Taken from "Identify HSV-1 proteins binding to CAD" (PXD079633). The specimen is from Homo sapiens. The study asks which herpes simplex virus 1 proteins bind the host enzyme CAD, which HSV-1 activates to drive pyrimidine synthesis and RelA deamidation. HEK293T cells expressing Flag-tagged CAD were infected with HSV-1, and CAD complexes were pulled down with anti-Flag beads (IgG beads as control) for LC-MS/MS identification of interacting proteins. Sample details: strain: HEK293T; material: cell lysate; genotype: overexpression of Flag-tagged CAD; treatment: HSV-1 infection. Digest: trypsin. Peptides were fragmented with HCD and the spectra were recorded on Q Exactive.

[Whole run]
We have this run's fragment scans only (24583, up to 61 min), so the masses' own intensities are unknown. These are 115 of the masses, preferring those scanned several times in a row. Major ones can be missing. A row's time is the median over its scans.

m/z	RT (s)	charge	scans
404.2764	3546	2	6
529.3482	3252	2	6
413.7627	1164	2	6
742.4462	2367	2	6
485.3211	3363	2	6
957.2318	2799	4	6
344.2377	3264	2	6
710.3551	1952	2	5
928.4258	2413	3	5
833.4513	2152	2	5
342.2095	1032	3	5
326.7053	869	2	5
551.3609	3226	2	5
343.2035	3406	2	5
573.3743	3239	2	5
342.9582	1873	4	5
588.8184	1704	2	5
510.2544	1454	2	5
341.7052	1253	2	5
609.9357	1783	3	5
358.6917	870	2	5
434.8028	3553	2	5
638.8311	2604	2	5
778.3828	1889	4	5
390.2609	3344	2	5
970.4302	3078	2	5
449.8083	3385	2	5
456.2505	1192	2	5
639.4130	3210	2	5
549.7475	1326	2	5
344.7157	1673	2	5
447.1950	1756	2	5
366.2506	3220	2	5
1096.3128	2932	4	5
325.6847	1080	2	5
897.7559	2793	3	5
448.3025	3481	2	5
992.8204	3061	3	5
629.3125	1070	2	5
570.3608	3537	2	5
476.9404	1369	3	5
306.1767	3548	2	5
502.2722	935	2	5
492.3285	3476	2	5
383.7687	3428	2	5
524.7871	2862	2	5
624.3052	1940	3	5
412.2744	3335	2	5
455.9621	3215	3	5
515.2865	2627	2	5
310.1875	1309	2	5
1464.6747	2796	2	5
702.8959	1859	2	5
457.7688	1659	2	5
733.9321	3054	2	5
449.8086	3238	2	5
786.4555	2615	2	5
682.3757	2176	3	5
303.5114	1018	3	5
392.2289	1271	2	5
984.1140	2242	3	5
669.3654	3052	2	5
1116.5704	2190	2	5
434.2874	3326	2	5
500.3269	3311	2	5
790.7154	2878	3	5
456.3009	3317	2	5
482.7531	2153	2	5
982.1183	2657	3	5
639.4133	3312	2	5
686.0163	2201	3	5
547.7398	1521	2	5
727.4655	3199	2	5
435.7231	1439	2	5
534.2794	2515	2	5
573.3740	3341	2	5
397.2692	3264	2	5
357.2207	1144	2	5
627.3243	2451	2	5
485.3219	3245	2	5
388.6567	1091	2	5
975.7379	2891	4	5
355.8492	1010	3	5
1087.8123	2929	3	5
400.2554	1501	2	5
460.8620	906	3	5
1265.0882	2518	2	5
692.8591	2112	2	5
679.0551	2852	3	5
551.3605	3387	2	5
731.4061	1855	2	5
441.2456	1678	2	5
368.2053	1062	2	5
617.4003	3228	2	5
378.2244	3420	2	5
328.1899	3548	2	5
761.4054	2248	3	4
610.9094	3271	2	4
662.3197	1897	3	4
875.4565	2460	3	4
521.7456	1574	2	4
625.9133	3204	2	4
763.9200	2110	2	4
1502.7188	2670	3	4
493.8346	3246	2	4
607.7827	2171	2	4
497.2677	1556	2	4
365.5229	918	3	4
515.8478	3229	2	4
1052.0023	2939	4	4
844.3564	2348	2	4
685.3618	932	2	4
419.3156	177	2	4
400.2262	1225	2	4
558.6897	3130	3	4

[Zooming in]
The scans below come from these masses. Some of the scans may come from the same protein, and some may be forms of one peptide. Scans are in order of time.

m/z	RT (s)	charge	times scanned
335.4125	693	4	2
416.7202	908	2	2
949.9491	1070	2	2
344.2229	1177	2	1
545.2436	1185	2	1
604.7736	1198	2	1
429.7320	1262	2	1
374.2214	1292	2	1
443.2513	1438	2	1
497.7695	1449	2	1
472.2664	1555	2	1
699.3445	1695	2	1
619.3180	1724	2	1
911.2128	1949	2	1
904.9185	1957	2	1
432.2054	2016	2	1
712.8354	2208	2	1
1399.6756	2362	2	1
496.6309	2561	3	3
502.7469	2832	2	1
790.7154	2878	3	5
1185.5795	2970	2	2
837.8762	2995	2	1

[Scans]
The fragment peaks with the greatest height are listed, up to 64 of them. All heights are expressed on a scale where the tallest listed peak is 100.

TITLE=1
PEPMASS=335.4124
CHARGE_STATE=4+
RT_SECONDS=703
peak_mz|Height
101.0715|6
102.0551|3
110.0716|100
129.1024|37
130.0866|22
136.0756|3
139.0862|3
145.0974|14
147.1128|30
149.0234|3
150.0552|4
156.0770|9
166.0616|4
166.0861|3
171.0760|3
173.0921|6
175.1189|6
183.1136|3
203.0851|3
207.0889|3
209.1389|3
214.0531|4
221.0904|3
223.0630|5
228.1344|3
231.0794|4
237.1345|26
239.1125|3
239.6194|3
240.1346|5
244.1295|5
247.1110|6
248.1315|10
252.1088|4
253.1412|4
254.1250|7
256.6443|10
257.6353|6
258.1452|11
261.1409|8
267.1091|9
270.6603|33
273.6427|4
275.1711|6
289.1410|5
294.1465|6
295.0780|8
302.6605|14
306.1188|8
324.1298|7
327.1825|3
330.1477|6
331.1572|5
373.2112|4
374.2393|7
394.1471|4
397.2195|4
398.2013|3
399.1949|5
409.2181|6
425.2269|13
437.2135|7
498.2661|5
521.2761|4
Candidates, best first:
  HEGLHNHHTEK - 0.98
Fragment ions:
102.0551  imm(E)
110.0716  imm(H)
129.1024  y1-H2O
130.0866  y1-NH3
147.1128  y1
239.1125  a2
257.6353  y4 2+
258.1452  y2-H2O
267.1091  b2
306.1188  b3-H2O
324.1298  b3
331.1572  parent-NH3 4+
409.2181  a4
437.2135  b4

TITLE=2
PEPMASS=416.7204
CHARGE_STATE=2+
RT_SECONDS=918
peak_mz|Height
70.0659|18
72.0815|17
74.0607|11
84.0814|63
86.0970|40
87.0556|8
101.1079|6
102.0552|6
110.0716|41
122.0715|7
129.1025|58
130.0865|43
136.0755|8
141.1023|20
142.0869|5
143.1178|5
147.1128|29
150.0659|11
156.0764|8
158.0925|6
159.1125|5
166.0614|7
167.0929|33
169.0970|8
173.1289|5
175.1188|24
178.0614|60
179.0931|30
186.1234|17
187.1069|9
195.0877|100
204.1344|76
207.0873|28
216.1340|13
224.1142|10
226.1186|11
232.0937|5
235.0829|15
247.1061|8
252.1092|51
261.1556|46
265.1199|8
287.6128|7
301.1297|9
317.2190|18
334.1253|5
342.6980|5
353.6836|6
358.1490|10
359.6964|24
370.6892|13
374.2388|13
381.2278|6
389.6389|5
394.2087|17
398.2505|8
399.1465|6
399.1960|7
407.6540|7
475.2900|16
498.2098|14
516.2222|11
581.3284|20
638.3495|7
Candidates, best first: unidentified

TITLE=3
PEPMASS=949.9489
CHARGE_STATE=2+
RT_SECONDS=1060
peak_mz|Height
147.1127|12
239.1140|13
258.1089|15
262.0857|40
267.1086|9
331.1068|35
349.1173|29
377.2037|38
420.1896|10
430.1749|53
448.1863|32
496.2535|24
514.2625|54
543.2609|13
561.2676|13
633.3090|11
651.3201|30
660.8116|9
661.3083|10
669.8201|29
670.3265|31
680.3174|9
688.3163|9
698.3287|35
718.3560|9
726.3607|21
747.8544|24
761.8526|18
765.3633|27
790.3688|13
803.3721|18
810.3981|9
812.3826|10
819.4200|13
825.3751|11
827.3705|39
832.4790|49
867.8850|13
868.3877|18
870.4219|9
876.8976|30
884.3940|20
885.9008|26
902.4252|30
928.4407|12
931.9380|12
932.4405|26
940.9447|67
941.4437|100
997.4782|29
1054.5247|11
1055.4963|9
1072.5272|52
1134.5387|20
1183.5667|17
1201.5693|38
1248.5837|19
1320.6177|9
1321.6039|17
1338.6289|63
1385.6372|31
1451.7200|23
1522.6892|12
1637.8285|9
Relative to scan 1, this peptide measures about 560.26 Da heavier. Recurring here: that scan's y1. Shifted by that mass: scan 1's b2 to 827.3705 (b7 here), b3 to 884.3940 (b8 here), b4 to 997.4782 (b9 here).
Candidates, best first:
  TC[+57.0215]SVLHEGLHNHHTEK - 0.99
Fragment ions:
147.1127  y1
239.1140  internal HT
262.0857  b2
267.1086  internal HE
331.1068  b3-H2O
349.1173  b3
377.2037  y3
420.1896  a4
430.1749  b4-H2O
448.1863  b4
496.2535  y4-H2O
514.2625  y4
543.2609  b5-H2O
561.2676  b5
633.3090  y5-H2O
651.3201  y5
660.8116  y11-H2O 2+
661.3083  y11-NH3 2+
669.8201  y11 2+
670.3265  y11 2+ isotope
680.3174  b6-H2O
698.3287  b6
726.3607  y12 2+
761.8526  b13 2+
765.3633  y6
803.3721  b14-H2O 2+
810.3981  y14-H2O 2+
812.3826  b14 2+
827.3705  b7
867.8850  b15-H2O 2+
868.3877  b15-NH3 2+
876.8976  b15 2+
884.3940  b8
902.4252  y7
940.9447  parent-H2O 2+
941.4437  parent-NH3 2+
997.4782  b9
1054.5247  y9-H2O
1055.4963  y9-NH3
1072.5272  y9
1134.5387  b10
1183.5667  y10-H2O
1201.5693  y10
1248.5837  b11
1320.6177  y11-H2O
1321.6039  y11-NH3
1338.6289  y11
1385.6372  b12
1451.7200  y12
1522.6892  b13
1637.8285  y14

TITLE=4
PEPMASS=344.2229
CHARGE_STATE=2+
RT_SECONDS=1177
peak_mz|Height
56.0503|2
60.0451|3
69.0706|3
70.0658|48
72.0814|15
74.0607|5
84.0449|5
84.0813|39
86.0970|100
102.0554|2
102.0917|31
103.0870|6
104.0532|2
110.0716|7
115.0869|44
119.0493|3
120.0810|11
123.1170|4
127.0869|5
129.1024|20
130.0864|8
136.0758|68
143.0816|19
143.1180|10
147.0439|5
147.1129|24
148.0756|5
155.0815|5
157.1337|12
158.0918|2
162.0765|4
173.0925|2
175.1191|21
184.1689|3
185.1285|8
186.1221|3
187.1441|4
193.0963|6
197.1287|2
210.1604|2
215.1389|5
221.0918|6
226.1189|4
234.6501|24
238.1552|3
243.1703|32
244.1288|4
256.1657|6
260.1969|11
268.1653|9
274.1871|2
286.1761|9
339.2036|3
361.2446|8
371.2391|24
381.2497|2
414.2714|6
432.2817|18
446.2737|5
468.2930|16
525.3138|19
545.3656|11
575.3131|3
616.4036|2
Candidates, best first:
  AAIATIK - 0.99
Source protein: Tubulin alpha-1B chain (TUBA1B, P68363) (or a close relative)
Fragment ions:
74.0607  imm(T)
84.0813  imm(K-NH3)
86.0970  imm(L/I)
115.0869  a2
129.1024  y1-H2O
130.0864  y1-NH3
143.0816  b2
147.1129  y1
238.1552  b3-H2O
243.1703  y2-NH3
256.1657  b3
260.1969  y2
268.1653  internal IAT-H2O
286.1761  internal IAT
361.2446  y3
414.2714  y4-H2O
432.2817  y4
545.3656  y5
616.4036  y6

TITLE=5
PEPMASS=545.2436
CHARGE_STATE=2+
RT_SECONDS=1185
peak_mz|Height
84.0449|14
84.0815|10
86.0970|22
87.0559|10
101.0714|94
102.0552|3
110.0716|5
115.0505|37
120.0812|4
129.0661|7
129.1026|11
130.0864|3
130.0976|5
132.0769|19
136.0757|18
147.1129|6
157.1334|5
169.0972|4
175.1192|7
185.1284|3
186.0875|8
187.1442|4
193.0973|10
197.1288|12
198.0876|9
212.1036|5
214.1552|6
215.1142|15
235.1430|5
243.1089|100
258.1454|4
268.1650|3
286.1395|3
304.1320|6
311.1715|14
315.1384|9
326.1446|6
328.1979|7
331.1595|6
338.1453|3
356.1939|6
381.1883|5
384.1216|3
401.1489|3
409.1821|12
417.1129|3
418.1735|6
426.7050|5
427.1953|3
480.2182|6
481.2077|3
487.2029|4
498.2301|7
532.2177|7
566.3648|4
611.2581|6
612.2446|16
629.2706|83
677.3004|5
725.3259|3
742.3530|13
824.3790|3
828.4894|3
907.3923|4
Candidates, best first: no confident match

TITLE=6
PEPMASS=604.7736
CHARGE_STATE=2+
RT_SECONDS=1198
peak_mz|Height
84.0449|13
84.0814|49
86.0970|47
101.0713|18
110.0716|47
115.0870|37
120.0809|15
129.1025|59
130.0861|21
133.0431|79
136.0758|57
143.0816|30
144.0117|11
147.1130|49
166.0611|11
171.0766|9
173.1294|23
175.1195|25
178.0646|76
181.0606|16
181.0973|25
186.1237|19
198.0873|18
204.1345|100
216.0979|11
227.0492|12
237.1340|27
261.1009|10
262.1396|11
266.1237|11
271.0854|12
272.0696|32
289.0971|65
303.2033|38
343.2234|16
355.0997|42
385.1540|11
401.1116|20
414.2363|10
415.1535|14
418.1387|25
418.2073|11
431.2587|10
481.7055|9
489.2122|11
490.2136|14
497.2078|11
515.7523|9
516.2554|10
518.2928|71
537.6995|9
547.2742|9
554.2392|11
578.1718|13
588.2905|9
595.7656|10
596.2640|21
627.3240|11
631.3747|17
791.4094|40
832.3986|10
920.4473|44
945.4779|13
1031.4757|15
Candidates, best first:
  C[+57.0215]QEC[+57.0215]ISQVGK - 0.99
Source protein: E3 ubiquitin-protein ligase TRIM21 (TRIM21, P19474)
Fragment ions:
84.0449  imm(E-H2O)
84.0814  imm(K-NH3)
86.0970  imm(L/I)
101.0713  imm(Q)
129.1025  y1-H2O
130.0861  y1-NH3
133.0431  a1
147.1130  y1
186.1237  y2-H2O
198.0873  internal SQ-H2O
204.1345  y2
216.0979  internal SQ
261.1009  a2
271.0854  b2-H2O
272.0696  b2-NH3
289.0971  b2
303.2033  y3
401.1116  b3-NH3
414.2363  y4-NH3
418.1387  b3
431.2587  y4
489.2122  internal C[+57.0215]ISQ
515.7523  y9-H2O 2+
516.2554  y9-H2O 2+ isotope
518.2928  y5
578.1718  b4
595.7656  parent-H2O 2+
596.2640  parent-NH3 2+
631.3747  y6
791.4094  y7
920.4473  y8
1031.4757  y9-NH3

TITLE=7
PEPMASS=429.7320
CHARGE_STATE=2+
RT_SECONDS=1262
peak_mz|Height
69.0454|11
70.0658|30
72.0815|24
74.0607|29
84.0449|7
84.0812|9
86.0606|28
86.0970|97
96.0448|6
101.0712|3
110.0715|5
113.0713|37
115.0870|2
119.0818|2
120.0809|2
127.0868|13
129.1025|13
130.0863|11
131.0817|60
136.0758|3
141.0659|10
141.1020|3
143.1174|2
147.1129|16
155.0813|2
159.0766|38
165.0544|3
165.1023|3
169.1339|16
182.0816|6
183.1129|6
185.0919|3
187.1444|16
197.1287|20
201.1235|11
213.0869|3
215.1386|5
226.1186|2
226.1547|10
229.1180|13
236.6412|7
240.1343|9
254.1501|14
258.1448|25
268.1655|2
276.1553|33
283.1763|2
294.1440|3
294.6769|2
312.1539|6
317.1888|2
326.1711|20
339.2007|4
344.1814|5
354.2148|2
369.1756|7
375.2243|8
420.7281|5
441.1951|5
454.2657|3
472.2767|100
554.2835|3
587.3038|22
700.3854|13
Candidates, best first:
  GTLDPVEK - 0.95
Source protein: Heat shock cognate 71 kDa protein (HSPA8, P11142)
Fragment ions:
70.0658  imm(P)
72.0815  imm(V)
74.0607  imm(T)
84.0449  imm(E-H2O)
84.0812  imm(K-NH3)
86.0970  imm(L/I)
129.1025  y1-H2O
130.0863  y1-NH3
131.0817  a2
141.0659  b2-H2O
147.1129  y1
159.0766  b2
169.1339  internal PV-CO
185.0919  internal DP-CO
187.1444  internal TL-CO
197.1287  internal PV
201.1235  internal LD-CO
213.0869  internal DP
215.1386  internal TL
229.1180  internal LD
236.6412  y4 2+
254.1501  b3-H2O
258.1448  y2-H2O
276.1553  y2
312.1539  internal DPV
326.1711  internal LDP
369.1756  b4-H2O
375.2243  y3
420.7281  parent-H2O 2+
441.1951  internal DPVE
454.2657  y4-H2O
472.2767  y4
587.3038  y5
700.3854  y6

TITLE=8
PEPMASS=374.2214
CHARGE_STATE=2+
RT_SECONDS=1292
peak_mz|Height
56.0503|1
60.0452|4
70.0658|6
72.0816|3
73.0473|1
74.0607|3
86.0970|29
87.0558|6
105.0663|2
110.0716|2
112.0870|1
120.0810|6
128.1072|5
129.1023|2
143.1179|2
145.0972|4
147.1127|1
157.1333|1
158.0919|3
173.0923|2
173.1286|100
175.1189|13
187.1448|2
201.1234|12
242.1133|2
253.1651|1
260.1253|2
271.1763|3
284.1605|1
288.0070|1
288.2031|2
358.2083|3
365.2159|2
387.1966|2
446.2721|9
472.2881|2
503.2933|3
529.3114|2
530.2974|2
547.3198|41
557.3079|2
Candidates, best first:
  SITASLR - 0.95
Source protein: Tubulin alpha-1B chain (TUBA1B, P68363) (or a close relative)
Fragment ions:
60.0452  a1
74.0607  imm(T)
86.0970  imm(L/I)
112.0870  imm(R-NH3)
145.0972  internal TA-CO
158.0919  y1-NH3
173.0923  internal TA
173.1286  a2
175.1189  y1
201.1234  b2
242.1133  internal TAS-H2O
260.1253  internal TAS
271.1763  y2-NH3
284.1605  b3-H2O
288.2031  y2
358.2083  y3-NH3
365.2159  parent-H2O 2+
446.2721  y4
529.3114  y5-H2O
530.2974  y5-NH3
547.3198  y5

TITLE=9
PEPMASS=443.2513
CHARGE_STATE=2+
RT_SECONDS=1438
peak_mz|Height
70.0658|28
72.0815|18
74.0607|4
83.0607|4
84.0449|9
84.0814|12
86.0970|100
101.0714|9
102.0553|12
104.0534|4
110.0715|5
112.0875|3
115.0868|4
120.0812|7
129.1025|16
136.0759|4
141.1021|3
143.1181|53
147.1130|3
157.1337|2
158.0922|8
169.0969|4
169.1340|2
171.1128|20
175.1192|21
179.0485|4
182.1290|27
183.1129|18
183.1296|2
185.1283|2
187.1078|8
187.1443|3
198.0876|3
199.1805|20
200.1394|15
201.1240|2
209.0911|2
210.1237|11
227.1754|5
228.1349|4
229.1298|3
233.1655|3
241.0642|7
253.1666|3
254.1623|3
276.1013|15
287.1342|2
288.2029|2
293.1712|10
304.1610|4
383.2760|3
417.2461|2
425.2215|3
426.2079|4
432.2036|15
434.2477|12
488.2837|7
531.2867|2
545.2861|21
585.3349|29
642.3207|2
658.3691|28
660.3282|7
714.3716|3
Candidates, best first:
  QVLIRPC[+57.0215] - 0.85
  GLEPALER isolated at M+1 - 0.10
Another sequence also explains some of the peaks.
Source protein: Small ribosomal subunit protein uS8 (RPS15A, P62244)
Fragment ions under the best match:
70.0658  imm(P)
72.0815  imm(V)
84.0449  imm(Q-NH3)
86.0970  imm(L/I)
101.0714  a1
112.0875  imm(R-NH3)
179.0485  y1
199.1805  internal LI-CO
200.1394  a2
210.1237  b2-H2O
227.1754  internal LI
228.1349  b2
254.1623  internal RP
276.1013  y2
383.2760  internal LIR
432.2036  y3
434.2477  parent-H2O 2+
545.2861  y4
658.3691  y5

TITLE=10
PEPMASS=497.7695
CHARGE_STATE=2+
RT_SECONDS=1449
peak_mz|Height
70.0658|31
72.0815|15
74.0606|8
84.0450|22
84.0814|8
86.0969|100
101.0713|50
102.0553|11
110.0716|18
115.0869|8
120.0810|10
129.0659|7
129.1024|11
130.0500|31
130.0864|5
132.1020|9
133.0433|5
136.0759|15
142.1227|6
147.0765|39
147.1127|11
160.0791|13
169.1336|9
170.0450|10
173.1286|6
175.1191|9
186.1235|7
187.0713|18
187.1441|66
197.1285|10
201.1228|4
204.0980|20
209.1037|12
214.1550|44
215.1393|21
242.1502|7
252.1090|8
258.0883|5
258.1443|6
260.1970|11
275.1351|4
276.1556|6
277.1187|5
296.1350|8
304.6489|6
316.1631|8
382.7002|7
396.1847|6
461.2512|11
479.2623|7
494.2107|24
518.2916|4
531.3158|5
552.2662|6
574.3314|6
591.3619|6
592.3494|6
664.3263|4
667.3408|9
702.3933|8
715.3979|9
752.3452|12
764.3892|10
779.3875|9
Candidates, best first:
  EIVHIQAGQ - 0.50
  EIVHLQAGQ - 0.50
The I/L forms fit the peaks equally well.
Source protein: Tubulin beta chain (TUBB, P07437) (or a close relative)
Fragment ions under the best match:
72.0815  imm(V)
84.0450  imm(E-H2O)
86.0969  imm(L/I)
101.0713  imm(Q)
102.0553  a1
110.0716  imm(H)
129.0659  y1-H2O
130.0500  y1-NH3
147.0765  y1
187.0713  y2-NH3
204.0980  y2
215.1393  a2
275.1351  y3
461.2512  b4-H2O
479.2623  b4
574.3314  b5-H2O
592.3494  b5
702.3933  b6-H2O

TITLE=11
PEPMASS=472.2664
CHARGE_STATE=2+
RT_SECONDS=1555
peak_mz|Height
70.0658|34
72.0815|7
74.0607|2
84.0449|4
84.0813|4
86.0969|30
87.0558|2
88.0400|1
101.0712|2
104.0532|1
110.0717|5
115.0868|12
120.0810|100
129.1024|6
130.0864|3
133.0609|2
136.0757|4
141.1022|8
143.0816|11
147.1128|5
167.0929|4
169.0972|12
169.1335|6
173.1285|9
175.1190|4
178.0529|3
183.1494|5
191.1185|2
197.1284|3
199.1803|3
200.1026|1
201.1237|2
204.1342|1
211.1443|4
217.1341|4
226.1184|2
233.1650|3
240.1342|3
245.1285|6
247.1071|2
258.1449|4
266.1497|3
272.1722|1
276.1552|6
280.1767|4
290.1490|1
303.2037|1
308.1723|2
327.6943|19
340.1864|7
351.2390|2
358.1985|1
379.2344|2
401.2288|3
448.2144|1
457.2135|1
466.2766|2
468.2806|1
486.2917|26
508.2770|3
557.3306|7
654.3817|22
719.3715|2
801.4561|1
Candidates, best first:
  AAFPAPIEK - 0.99
Fragment ions:
70.0658  imm(P)
84.0449  imm(E-H2O)
84.0813  imm(K-NH3)
86.0969  imm(L/I)
115.0868  a2
120.0810  imm(F)
129.1024  y1-H2O
130.0864  y1-NH3
141.1022  internal PA-CO
143.0816  b2
147.1128  y1
169.0972  internal PA
183.1494  internal PI-CO
211.1443  internal PI
217.1341  internal FP-CO
245.1285  internal FP
258.1449  y2-H2O
266.1497  internal PAP
276.1552  y2
290.1490  b3
327.6943  y6 2+
340.1864  internal PIE
379.2344  internal PAPI
401.2288  y7 2+
468.2806  y4-H2O
486.2917  y4
508.2770  internal PAPIE
557.3306  y5
654.3817  y6
801.4561  y7

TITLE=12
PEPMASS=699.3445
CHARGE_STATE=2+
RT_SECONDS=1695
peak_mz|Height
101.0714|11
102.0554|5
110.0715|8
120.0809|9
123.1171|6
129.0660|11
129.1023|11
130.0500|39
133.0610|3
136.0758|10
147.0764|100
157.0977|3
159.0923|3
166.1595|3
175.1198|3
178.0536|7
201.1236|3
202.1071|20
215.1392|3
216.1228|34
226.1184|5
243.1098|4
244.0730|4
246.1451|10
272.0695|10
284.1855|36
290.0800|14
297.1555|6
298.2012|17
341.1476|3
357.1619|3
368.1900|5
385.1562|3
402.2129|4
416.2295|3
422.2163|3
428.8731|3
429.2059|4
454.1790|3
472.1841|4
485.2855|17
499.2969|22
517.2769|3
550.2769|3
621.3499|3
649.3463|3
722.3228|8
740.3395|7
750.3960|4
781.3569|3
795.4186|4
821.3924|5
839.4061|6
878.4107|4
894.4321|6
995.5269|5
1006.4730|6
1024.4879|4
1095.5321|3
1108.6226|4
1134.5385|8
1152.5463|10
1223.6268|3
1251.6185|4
Candidates, best first:
  EC[+57.0215]ISIHVGQAGVQ - 0.99
Source protein: Tubulin alpha-1B chain (TUBA1B, P68363) (or a close relative)
Fragment ions:
101.0714  imm(Q)
102.0554  a1
110.0715  imm(H)
129.0660  y1-H2O
129.1023  internal VG-CO
130.0500  y1-NH3
147.0764  y1
157.0977  internal VG
201.1236  internal IS
246.1451  y2
272.0695  b2-H2O
290.0800  b2
385.1562  b3-H2O
422.2163  internal HVGQ
472.1841  b4-H2O
722.3228  b6-H2O
740.3395  b6
795.4186  y8
821.3924  b7-H2O
839.4061  b7
878.4107  b8-H2O
995.5269  y10
1006.4730  b9-H2O
1024.4879  b9
1095.5321  b10
1134.5385  b11-H2O
1152.5463  b11
1223.6268  a12
1251.6185  b12

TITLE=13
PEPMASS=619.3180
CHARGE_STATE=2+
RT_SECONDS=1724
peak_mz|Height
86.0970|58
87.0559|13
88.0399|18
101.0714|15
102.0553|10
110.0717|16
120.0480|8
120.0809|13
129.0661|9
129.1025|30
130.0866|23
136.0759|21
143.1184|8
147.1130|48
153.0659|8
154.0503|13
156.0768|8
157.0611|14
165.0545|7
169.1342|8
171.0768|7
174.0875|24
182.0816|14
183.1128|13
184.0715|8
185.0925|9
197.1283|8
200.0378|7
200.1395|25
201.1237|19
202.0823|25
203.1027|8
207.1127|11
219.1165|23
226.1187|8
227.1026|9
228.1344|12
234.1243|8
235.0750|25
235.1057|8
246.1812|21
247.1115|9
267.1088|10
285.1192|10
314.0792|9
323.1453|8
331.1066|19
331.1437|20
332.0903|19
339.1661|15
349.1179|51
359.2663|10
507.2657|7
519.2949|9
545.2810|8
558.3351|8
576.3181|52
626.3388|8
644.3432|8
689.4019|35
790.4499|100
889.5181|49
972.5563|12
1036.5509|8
Candidates, best first:
  NSM[+15.9949]VTLGC[+57.0215]LVK - 0.99
Fragment ions:
86.0970  imm(L/I)
87.0559  a1
129.1025  y1-H2O
130.0866  y1-NH3
147.1130  y1
174.0875  a2
183.1128  internal VT-H2O
184.0715  b2-H2O
201.1237  internal VT
202.0823  b2
219.1165  internal M[+15.9949]V-CO
235.0750  internal SM[+15.9949]
246.1812  y2
247.1115  internal M[+15.9949]V
285.1192  b3-CH4SO
331.1066  b3-H2O
331.1437  internal LGC[+57.0215]
332.0903  b3-NH3
349.1179  b3
359.2663  y3
519.2949  y4
576.3181  y5
689.4019  y6
790.4499  y7
889.5181  y8
972.5563  y9-CH4SO
1036.5509  y9

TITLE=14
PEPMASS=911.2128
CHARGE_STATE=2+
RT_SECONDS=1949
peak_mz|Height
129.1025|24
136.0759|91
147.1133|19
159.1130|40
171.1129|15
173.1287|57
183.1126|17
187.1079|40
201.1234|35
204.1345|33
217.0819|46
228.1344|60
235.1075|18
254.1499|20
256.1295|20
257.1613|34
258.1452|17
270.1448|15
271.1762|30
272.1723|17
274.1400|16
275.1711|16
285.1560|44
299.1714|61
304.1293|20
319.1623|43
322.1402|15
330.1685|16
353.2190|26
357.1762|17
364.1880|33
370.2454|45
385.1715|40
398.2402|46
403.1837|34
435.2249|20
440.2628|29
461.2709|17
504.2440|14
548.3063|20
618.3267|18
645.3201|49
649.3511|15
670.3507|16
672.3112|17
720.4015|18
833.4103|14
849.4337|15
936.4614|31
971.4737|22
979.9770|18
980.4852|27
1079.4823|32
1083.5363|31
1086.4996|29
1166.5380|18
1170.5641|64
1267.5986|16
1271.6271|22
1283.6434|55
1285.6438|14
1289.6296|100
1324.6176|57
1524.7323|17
Candidates, best first: unassigned

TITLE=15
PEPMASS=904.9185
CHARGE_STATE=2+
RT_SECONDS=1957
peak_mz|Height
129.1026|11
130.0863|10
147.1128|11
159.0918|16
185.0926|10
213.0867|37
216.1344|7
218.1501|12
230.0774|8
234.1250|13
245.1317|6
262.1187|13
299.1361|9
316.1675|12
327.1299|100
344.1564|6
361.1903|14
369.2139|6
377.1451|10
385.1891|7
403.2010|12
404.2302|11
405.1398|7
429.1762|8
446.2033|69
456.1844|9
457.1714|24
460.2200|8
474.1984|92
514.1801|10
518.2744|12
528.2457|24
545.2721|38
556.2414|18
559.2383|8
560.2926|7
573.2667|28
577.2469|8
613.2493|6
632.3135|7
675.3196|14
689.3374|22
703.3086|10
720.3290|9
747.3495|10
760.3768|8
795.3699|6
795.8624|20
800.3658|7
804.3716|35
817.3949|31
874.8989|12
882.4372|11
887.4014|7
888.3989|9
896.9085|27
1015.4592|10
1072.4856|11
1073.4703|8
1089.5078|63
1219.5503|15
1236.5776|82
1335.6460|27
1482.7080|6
Candidates, best first:
  PDNFVFGQSGAGNNWAK - 0.99
Source protein: Tubulin beta chain (TUBB, P07437) (or a close relative)
Fragment ions:
129.1026  y1-H2O
130.0863  y1-NH3
147.1128  y1
159.0918  imm(W)
185.0926  a2
213.0867  b2
218.1501  y2
230.0774  internal DN
234.1250  internal NF-CO
262.1187  internal NF
299.1361  a3
327.1299  b3
344.1564  internal QSGA
377.1451  internal DNF
404.2302  y3
446.2033  a4
456.1844  b4-H2O
457.1714  b4-NH3
474.1984  b4
518.2744  y4
545.2721  a5
556.2414  b5-NH3
573.2667  b5
632.3135  y5
689.3374  y6
703.3086  b6-NH3
720.3290  b6
760.3768  y7
800.3658  y8-NH3
817.3949  y8
887.4014  b8-H2O
1015.4592  y10-NH3
1072.4856  y11-NH3
1089.5078  y11
1219.5503  y12-NH3
1236.5776  y12
1335.6460  y13
1482.7080  y14

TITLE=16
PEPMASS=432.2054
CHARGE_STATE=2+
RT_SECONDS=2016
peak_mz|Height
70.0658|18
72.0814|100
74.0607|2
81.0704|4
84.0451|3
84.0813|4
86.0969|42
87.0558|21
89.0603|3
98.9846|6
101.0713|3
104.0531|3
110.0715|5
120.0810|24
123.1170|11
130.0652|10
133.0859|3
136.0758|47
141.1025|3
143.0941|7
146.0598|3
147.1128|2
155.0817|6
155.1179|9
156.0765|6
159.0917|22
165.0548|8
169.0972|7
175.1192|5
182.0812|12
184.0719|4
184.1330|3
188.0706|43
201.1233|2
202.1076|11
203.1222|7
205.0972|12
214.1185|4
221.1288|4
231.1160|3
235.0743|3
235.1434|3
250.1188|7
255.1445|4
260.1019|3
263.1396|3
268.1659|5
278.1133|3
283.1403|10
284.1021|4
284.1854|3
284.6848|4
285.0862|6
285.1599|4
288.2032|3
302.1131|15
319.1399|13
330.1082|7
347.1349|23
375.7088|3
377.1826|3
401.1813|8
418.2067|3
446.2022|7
Candidates, best first: no reliable match

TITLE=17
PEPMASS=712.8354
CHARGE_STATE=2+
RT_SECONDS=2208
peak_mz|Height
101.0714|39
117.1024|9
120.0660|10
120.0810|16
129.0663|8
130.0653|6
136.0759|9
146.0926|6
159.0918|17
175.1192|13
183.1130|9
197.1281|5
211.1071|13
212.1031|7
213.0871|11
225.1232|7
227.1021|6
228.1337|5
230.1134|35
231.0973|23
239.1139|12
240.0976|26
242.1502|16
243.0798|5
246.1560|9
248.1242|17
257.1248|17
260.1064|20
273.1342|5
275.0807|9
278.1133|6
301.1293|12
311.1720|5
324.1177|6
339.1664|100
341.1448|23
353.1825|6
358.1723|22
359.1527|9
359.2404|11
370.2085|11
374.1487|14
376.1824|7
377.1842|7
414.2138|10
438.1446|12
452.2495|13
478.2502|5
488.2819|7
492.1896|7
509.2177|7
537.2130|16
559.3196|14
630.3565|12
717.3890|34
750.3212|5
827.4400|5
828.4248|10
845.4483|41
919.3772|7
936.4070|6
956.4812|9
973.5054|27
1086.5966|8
Candidates, best first:
  VC[+57.0215]NYVNWIQQT - 0.99
Source protein: Trypsin (P00761, Sus scrofa), a common contaminant
Fragment ions:
101.0714  imm(Q)
120.0660  y1
136.0759  imm(Y)
159.0918  imm(W)
230.1134  y2-H2O
231.0973  y2-NH3
248.1242  y2
260.1064  b2
358.1723  y3-H2O
359.1527  y3-NH3
370.2085  internal IQQ
374.1487  b3
376.1824  y3
377.1842  internal NYV
414.2138  internal NWI
438.1446  internal C[+57.0215]NY
509.2177  a4
537.2130  b4
750.3212  b6
919.3772  b7-NH3
936.4070  b7

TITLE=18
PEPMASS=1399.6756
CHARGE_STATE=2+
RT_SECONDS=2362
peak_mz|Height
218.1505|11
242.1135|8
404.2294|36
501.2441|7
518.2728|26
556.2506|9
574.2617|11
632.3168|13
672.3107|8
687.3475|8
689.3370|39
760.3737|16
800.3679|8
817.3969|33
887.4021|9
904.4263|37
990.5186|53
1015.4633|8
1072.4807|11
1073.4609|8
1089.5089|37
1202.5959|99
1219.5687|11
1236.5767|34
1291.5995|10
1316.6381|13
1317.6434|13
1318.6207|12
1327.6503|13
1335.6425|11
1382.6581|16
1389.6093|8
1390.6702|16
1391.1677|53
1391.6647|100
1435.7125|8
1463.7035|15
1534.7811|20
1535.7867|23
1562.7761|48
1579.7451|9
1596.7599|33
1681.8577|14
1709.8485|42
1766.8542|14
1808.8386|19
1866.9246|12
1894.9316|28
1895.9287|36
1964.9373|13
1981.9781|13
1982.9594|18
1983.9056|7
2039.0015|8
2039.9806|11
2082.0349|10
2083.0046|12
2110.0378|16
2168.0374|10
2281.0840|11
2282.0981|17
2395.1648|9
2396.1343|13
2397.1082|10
Compared with scan 15, the neutral mass is about 989.51 Da heavier. The peaks in common include that scan's y4, y5, y6, y7, y8, y11, y12 and y13. Moved by the same mass: that scan's b2 to 1202.5959 (b11 here), b3 to 1316.6381 (b12 here), b4 to 1463.7035 (b13 here), b5 to 1562.7761 (b14 here), b6 to 1709.8485 (b15 here).
Candidates, best first:
  SGPFGQIFRPDNFVFGQSGAGNNWAK - 0.99
Source protein: Tubulin beta chain (TUBB, P07437) (or a close relative)
Fragment ions:
218.1505  y2
242.1135  b3
404.2294  y3
501.2441  y4-NH3
518.2728  y4
556.2506  b6-H2O
574.2617  b6
632.3168  y5
672.3107  y6-NH3
687.3475  b7
689.3370  y6
760.3737  y7
800.3679  y8-NH3
817.3969  y8
887.4021  y9-NH3
904.4263  y9
990.5186  b9
1015.4633  y10-NH3
1072.4807  y11-NH3
1089.5089  y11
1202.5959  b11
1236.5767  y12
1316.6381  b12
1317.6434  y13-H2O
1318.6207  y13-NH3
1327.6503  y24 2+
1335.6425  y13
1390.6702  parent-H2O 2+
1391.1677  parent-NH3 2+
1391.6647  parent-NH3 2+ isotope
1435.7125  a13
1463.7035  b13
1534.7811  a14
1535.7867  a14 isotope
1562.7761  b14
1596.7599  y15
1681.8577  a15
1709.8485  b15
1766.8542  b16
1808.8386  y17
1866.9246  a17
1894.9316  b17
1895.9287  b17 isotope
1964.9373  y18
2281.0840  b22
2282.0981  b22 isotope

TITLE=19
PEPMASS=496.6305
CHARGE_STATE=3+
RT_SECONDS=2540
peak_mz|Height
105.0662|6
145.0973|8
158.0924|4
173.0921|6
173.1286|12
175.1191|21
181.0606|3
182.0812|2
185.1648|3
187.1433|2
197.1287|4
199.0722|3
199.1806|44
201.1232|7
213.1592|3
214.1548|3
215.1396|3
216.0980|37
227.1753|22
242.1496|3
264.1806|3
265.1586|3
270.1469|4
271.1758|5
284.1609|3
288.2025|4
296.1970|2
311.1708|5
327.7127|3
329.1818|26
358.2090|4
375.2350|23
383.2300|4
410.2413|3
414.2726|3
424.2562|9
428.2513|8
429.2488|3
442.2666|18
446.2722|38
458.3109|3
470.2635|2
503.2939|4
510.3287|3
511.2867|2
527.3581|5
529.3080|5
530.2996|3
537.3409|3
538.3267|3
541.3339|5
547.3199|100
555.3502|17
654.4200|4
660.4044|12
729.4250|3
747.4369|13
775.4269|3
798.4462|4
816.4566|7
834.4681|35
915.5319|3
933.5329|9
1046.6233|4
Against scan 8, this peptide measures about 740.44 Da heavier. Recurring here: scan 8's y1, y2, y4 and y5.
Candidates, best first:
  LISQIVSSITASLR - 0.99
Source protein: Tubulin alpha-1B chain (TUBA1B, P68363) (or a close relative)
Fragment ions:
145.0973  internal TA-CO
158.0924  y1-NH3
173.0921  internal TA
173.1286  internal IS-CO
175.1191  y1
185.1648  internal IV-CO
187.1433  internal IT-CO
197.1287  internal IT-H2O
199.1806  a2
201.1232  internal IS
213.1592  internal IV
214.1548  internal QI-CO
215.1396  internal IT
216.0980  internal SQ
227.1753  b2
242.1496  internal QI
265.1586  y5-H2O 2+
271.1758  y2-NH3
288.2025  y2
296.1970  b3-H2O
311.1708  internal ISQ-H2O
329.1818  internal ISQ
358.2090  y3-NH3
375.2350  y3
414.2726  a4
424.2562  b4-H2O
428.2513  internal SQIV
429.2488  y4-NH3
442.2666  b4
446.2722  y4
527.3581  a5
529.3080  y5-H2O
537.3409  b5-H2O
538.3267  b5-NH3
547.3199  y5
555.3502  b5
654.4200  b6
660.4044  y6
729.4250  y7-H2O
747.4369  y7
816.4566  y8-H2O
834.4681  y8
915.5319  y9-H2O
933.5329  y9
1046.6233  y10

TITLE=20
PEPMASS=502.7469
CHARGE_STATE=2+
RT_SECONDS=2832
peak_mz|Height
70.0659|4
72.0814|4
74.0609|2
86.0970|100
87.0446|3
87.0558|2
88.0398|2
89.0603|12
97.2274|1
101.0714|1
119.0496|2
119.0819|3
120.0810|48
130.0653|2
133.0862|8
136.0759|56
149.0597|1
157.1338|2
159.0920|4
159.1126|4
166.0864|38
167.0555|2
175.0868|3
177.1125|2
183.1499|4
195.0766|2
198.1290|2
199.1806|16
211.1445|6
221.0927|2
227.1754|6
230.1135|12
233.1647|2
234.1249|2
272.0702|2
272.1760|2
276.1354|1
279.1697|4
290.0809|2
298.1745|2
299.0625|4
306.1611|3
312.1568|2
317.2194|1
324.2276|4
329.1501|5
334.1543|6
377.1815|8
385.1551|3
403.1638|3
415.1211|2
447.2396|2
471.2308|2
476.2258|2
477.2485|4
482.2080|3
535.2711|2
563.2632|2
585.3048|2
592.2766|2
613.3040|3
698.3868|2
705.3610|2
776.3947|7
Candidates, best first:
  TQFWLYF - 0.90
Source protein: ADP/ATP translocase 2 (SLC25A5, P05141)
Fragment ions:
74.0609  a1
86.0970  imm(L/I)
101.0714  imm(Q)
120.0810  imm(F)
136.0759  imm(Y)
159.0920  imm(W)
166.0864  y1
230.1135  b2
276.1354  internal QF
306.1611  internal FW-CO
329.1501  y2
334.1543  internal FW
377.1815  b3
447.2396  internal FWL
535.2711  a4
563.2632  b4

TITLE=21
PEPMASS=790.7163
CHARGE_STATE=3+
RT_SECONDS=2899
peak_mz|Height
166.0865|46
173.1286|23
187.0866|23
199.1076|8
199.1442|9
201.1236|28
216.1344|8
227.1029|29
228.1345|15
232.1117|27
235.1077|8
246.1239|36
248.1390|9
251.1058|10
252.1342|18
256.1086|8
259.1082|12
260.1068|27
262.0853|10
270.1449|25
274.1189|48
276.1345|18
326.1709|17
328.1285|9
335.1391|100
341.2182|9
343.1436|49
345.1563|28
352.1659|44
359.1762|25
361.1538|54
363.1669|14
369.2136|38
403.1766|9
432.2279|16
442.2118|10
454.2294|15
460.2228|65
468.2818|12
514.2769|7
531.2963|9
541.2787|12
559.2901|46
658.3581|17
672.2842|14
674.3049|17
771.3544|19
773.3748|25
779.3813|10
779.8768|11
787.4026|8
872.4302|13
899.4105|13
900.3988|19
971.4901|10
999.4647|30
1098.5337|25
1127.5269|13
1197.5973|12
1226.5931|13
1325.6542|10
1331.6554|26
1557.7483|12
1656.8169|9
Candidates, best first:
  VTC[+57.0215]VVVDISKDDPEVQFSWF - 0.99
Fragment ions:
166.0865  y1
173.1286  a2
201.1236  b2
326.1709  internal PEV
343.1436  b3-H2O
345.1563  internal QFS-H2O
352.1659  y2
359.1762  internal C[+57.0215]VV
361.1538  b3
363.1669  internal QFS
432.2279  a4
442.2118  b4-H2O
454.2294  internal PEVQ
460.2228  b4
531.2963  a5
541.2787  b5-H2O
559.2901  b5
658.3581  b6
779.3813  b14 2+
779.8768  b14 2+ isotope
1127.5269  y19-NH3 2+
1331.6554  b12
1557.7483  b14
1656.8169  b15

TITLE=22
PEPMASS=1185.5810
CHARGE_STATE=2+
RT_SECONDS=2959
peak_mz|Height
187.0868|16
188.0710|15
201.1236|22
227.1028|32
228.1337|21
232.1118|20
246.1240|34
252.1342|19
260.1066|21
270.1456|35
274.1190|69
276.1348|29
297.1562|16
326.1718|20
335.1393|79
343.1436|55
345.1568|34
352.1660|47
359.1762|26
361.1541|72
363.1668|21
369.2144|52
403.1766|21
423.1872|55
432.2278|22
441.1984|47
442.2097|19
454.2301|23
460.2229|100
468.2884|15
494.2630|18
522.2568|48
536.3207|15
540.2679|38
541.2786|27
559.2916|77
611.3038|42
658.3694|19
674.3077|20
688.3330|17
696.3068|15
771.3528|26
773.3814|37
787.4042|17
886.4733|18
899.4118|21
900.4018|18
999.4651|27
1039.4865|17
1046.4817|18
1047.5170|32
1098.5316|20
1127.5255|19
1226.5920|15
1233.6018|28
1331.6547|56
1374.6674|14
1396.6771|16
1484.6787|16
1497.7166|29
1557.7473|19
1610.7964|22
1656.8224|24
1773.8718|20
The same neutral mass as scan 21, at another charge. The peaks in common include scan 21's b2, b3, b4, b5, b12, b14, b15 and y2.
Candidates, best first:
  VTC[+57.0215]VVVDISKDDPEVQFSWF - 0.90
Fragment ions:
201.1236  b2
326.1718  internal PEV
343.1436  b3-H2O
345.1568  internal QFS-H2O
352.1660  y2
359.1762  internal C[+57.0215]VV
361.1541  b3
363.1668  internal QFS
432.2278  a4
441.1984  internal DPEV
442.2097  b4-H2O
454.2301  internal PEVQ
460.2229  b4
541.2786  b5-H2O
559.2916  b5
688.3330  internal PEVQFS
773.3814  b7
886.4733  b8
1039.4865  y8
1127.5255  y19-NH3 2+
1331.6547  b12
1484.6787  y12
1557.7473  b14
1656.8224  b15

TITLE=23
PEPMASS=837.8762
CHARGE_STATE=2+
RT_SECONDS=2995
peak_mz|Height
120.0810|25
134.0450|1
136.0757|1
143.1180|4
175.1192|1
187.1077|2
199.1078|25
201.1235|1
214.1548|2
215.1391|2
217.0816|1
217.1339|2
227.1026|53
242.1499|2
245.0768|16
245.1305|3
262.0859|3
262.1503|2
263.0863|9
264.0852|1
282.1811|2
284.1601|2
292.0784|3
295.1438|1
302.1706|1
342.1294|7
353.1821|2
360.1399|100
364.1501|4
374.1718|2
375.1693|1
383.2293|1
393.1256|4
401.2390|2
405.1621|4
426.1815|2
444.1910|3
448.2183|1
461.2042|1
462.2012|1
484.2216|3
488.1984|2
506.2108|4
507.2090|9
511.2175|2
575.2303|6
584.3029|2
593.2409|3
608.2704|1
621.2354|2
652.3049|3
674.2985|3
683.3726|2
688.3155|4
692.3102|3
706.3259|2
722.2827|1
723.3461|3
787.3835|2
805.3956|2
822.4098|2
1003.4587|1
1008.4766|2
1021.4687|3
Candidates, best first:
  VSLTC[+57.0215]MITDFFPED - 0.99
Fragment ions:
120.0810  imm(F)
134.0450  y1
187.1077  b2
199.1078  internal PE-CO
201.1235  internal SL
215.1391  internal LT
217.0816  internal TD
227.1026  internal PE
245.0768  y2-H2O
245.1305  internal MI
262.0859  internal TC[+57.0215]
263.0863  y2
264.0852  internal C[+57.0215]M-CO
282.1811  b3-H2O
284.1601  internal SLT-H2O
292.0784  internal C[+57.0215]M
295.1438  internal FF
302.1706  internal SLT
342.1294  y3-H2O
360.1399  y3
364.1501  internal TDF
374.1718  internal FPE
375.1693  internal LTC[+57.0215]
383.2293  b4-H2O
393.1256  internal TC[+57.0215]M
401.2390  b4
405.1621  internal C[+57.0215]MI
461.2042  internal MITD
462.2012  internal SLTC[+57.0215]
506.2108  internal LTC[+57.0215]M
507.2090  y4
511.2175  internal TDFF
674.2985  b6-H2O
692.3102  b6
787.3835  b7-H2O
805.3956  b7
1003.4587  b9-H2O
1021.4687  b9

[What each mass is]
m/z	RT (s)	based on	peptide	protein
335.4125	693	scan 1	HEGLHNHHTEK	-
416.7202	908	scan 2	unknown	-
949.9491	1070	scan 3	TC[+57.0215]SVLHEGLHNHHTEK	-
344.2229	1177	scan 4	AAIATIK	TUBA1B (or a close relative)
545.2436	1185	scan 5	unknown	-
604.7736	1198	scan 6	C[+57.0215]QEC[+57.0215]ISQVGK	TRIM21
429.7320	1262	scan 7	GTLDPVEK	HSPA8
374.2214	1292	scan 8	SITASLR	TUBA1B (or a close relative)
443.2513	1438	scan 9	QVLIRPC[+57.0215]	RPS15A
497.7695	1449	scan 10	EIVHIQAGQ (I or L uncertain)	TUBB (or a close relative)
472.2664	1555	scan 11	AAFPAPIEK	-
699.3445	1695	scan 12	EC[+57.0215]ISIHVGQAGVQ	TUBA1B (or a close relative)
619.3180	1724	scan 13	NSM[+15.9949]VTLGC[+57.0215]LVK	-
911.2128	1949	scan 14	unknown	-
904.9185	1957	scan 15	PDNFVFGQSGAGNNWAK	TUBB (or a close relative)
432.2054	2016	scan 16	unknown	-
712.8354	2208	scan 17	VC[+57.0215]NYVNWIQQT	Trypsin (P00761) of Sus scrofa, a contaminant
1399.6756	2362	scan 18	SGPFGQIFRPDNFVFGQSGAGNNWAK	TUBB (or a close relative)
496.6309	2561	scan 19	LISQIVSSITASLR	TUBA1B (or a close relative)
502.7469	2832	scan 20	TQFWLYF	SLC25A5
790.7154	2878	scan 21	VTC[+57.0215]VVVDISKDDPEVQFSWF	-
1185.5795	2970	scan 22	VTC[+57.0215]VVVDISKDDPEVQFSWF	-
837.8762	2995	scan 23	VSLTC[+57.0215]MITDFFPED	-

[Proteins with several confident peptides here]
- Scans 4, 8, 12 and 19: 4 peptides of Tubulin alpha-1B chain (TUBA1B, P68363). These scans cover residues 3-15, 230-243 and 330-336 of its 451 residues. Each could also come from a close relative.
- Scans 10, 15 and 18: 3 peptides of Tubulin beta chain (TUBB, P07437). These scans cover residues 3-11 and 78-103 of its 444 residues. Each could also come from a close relative.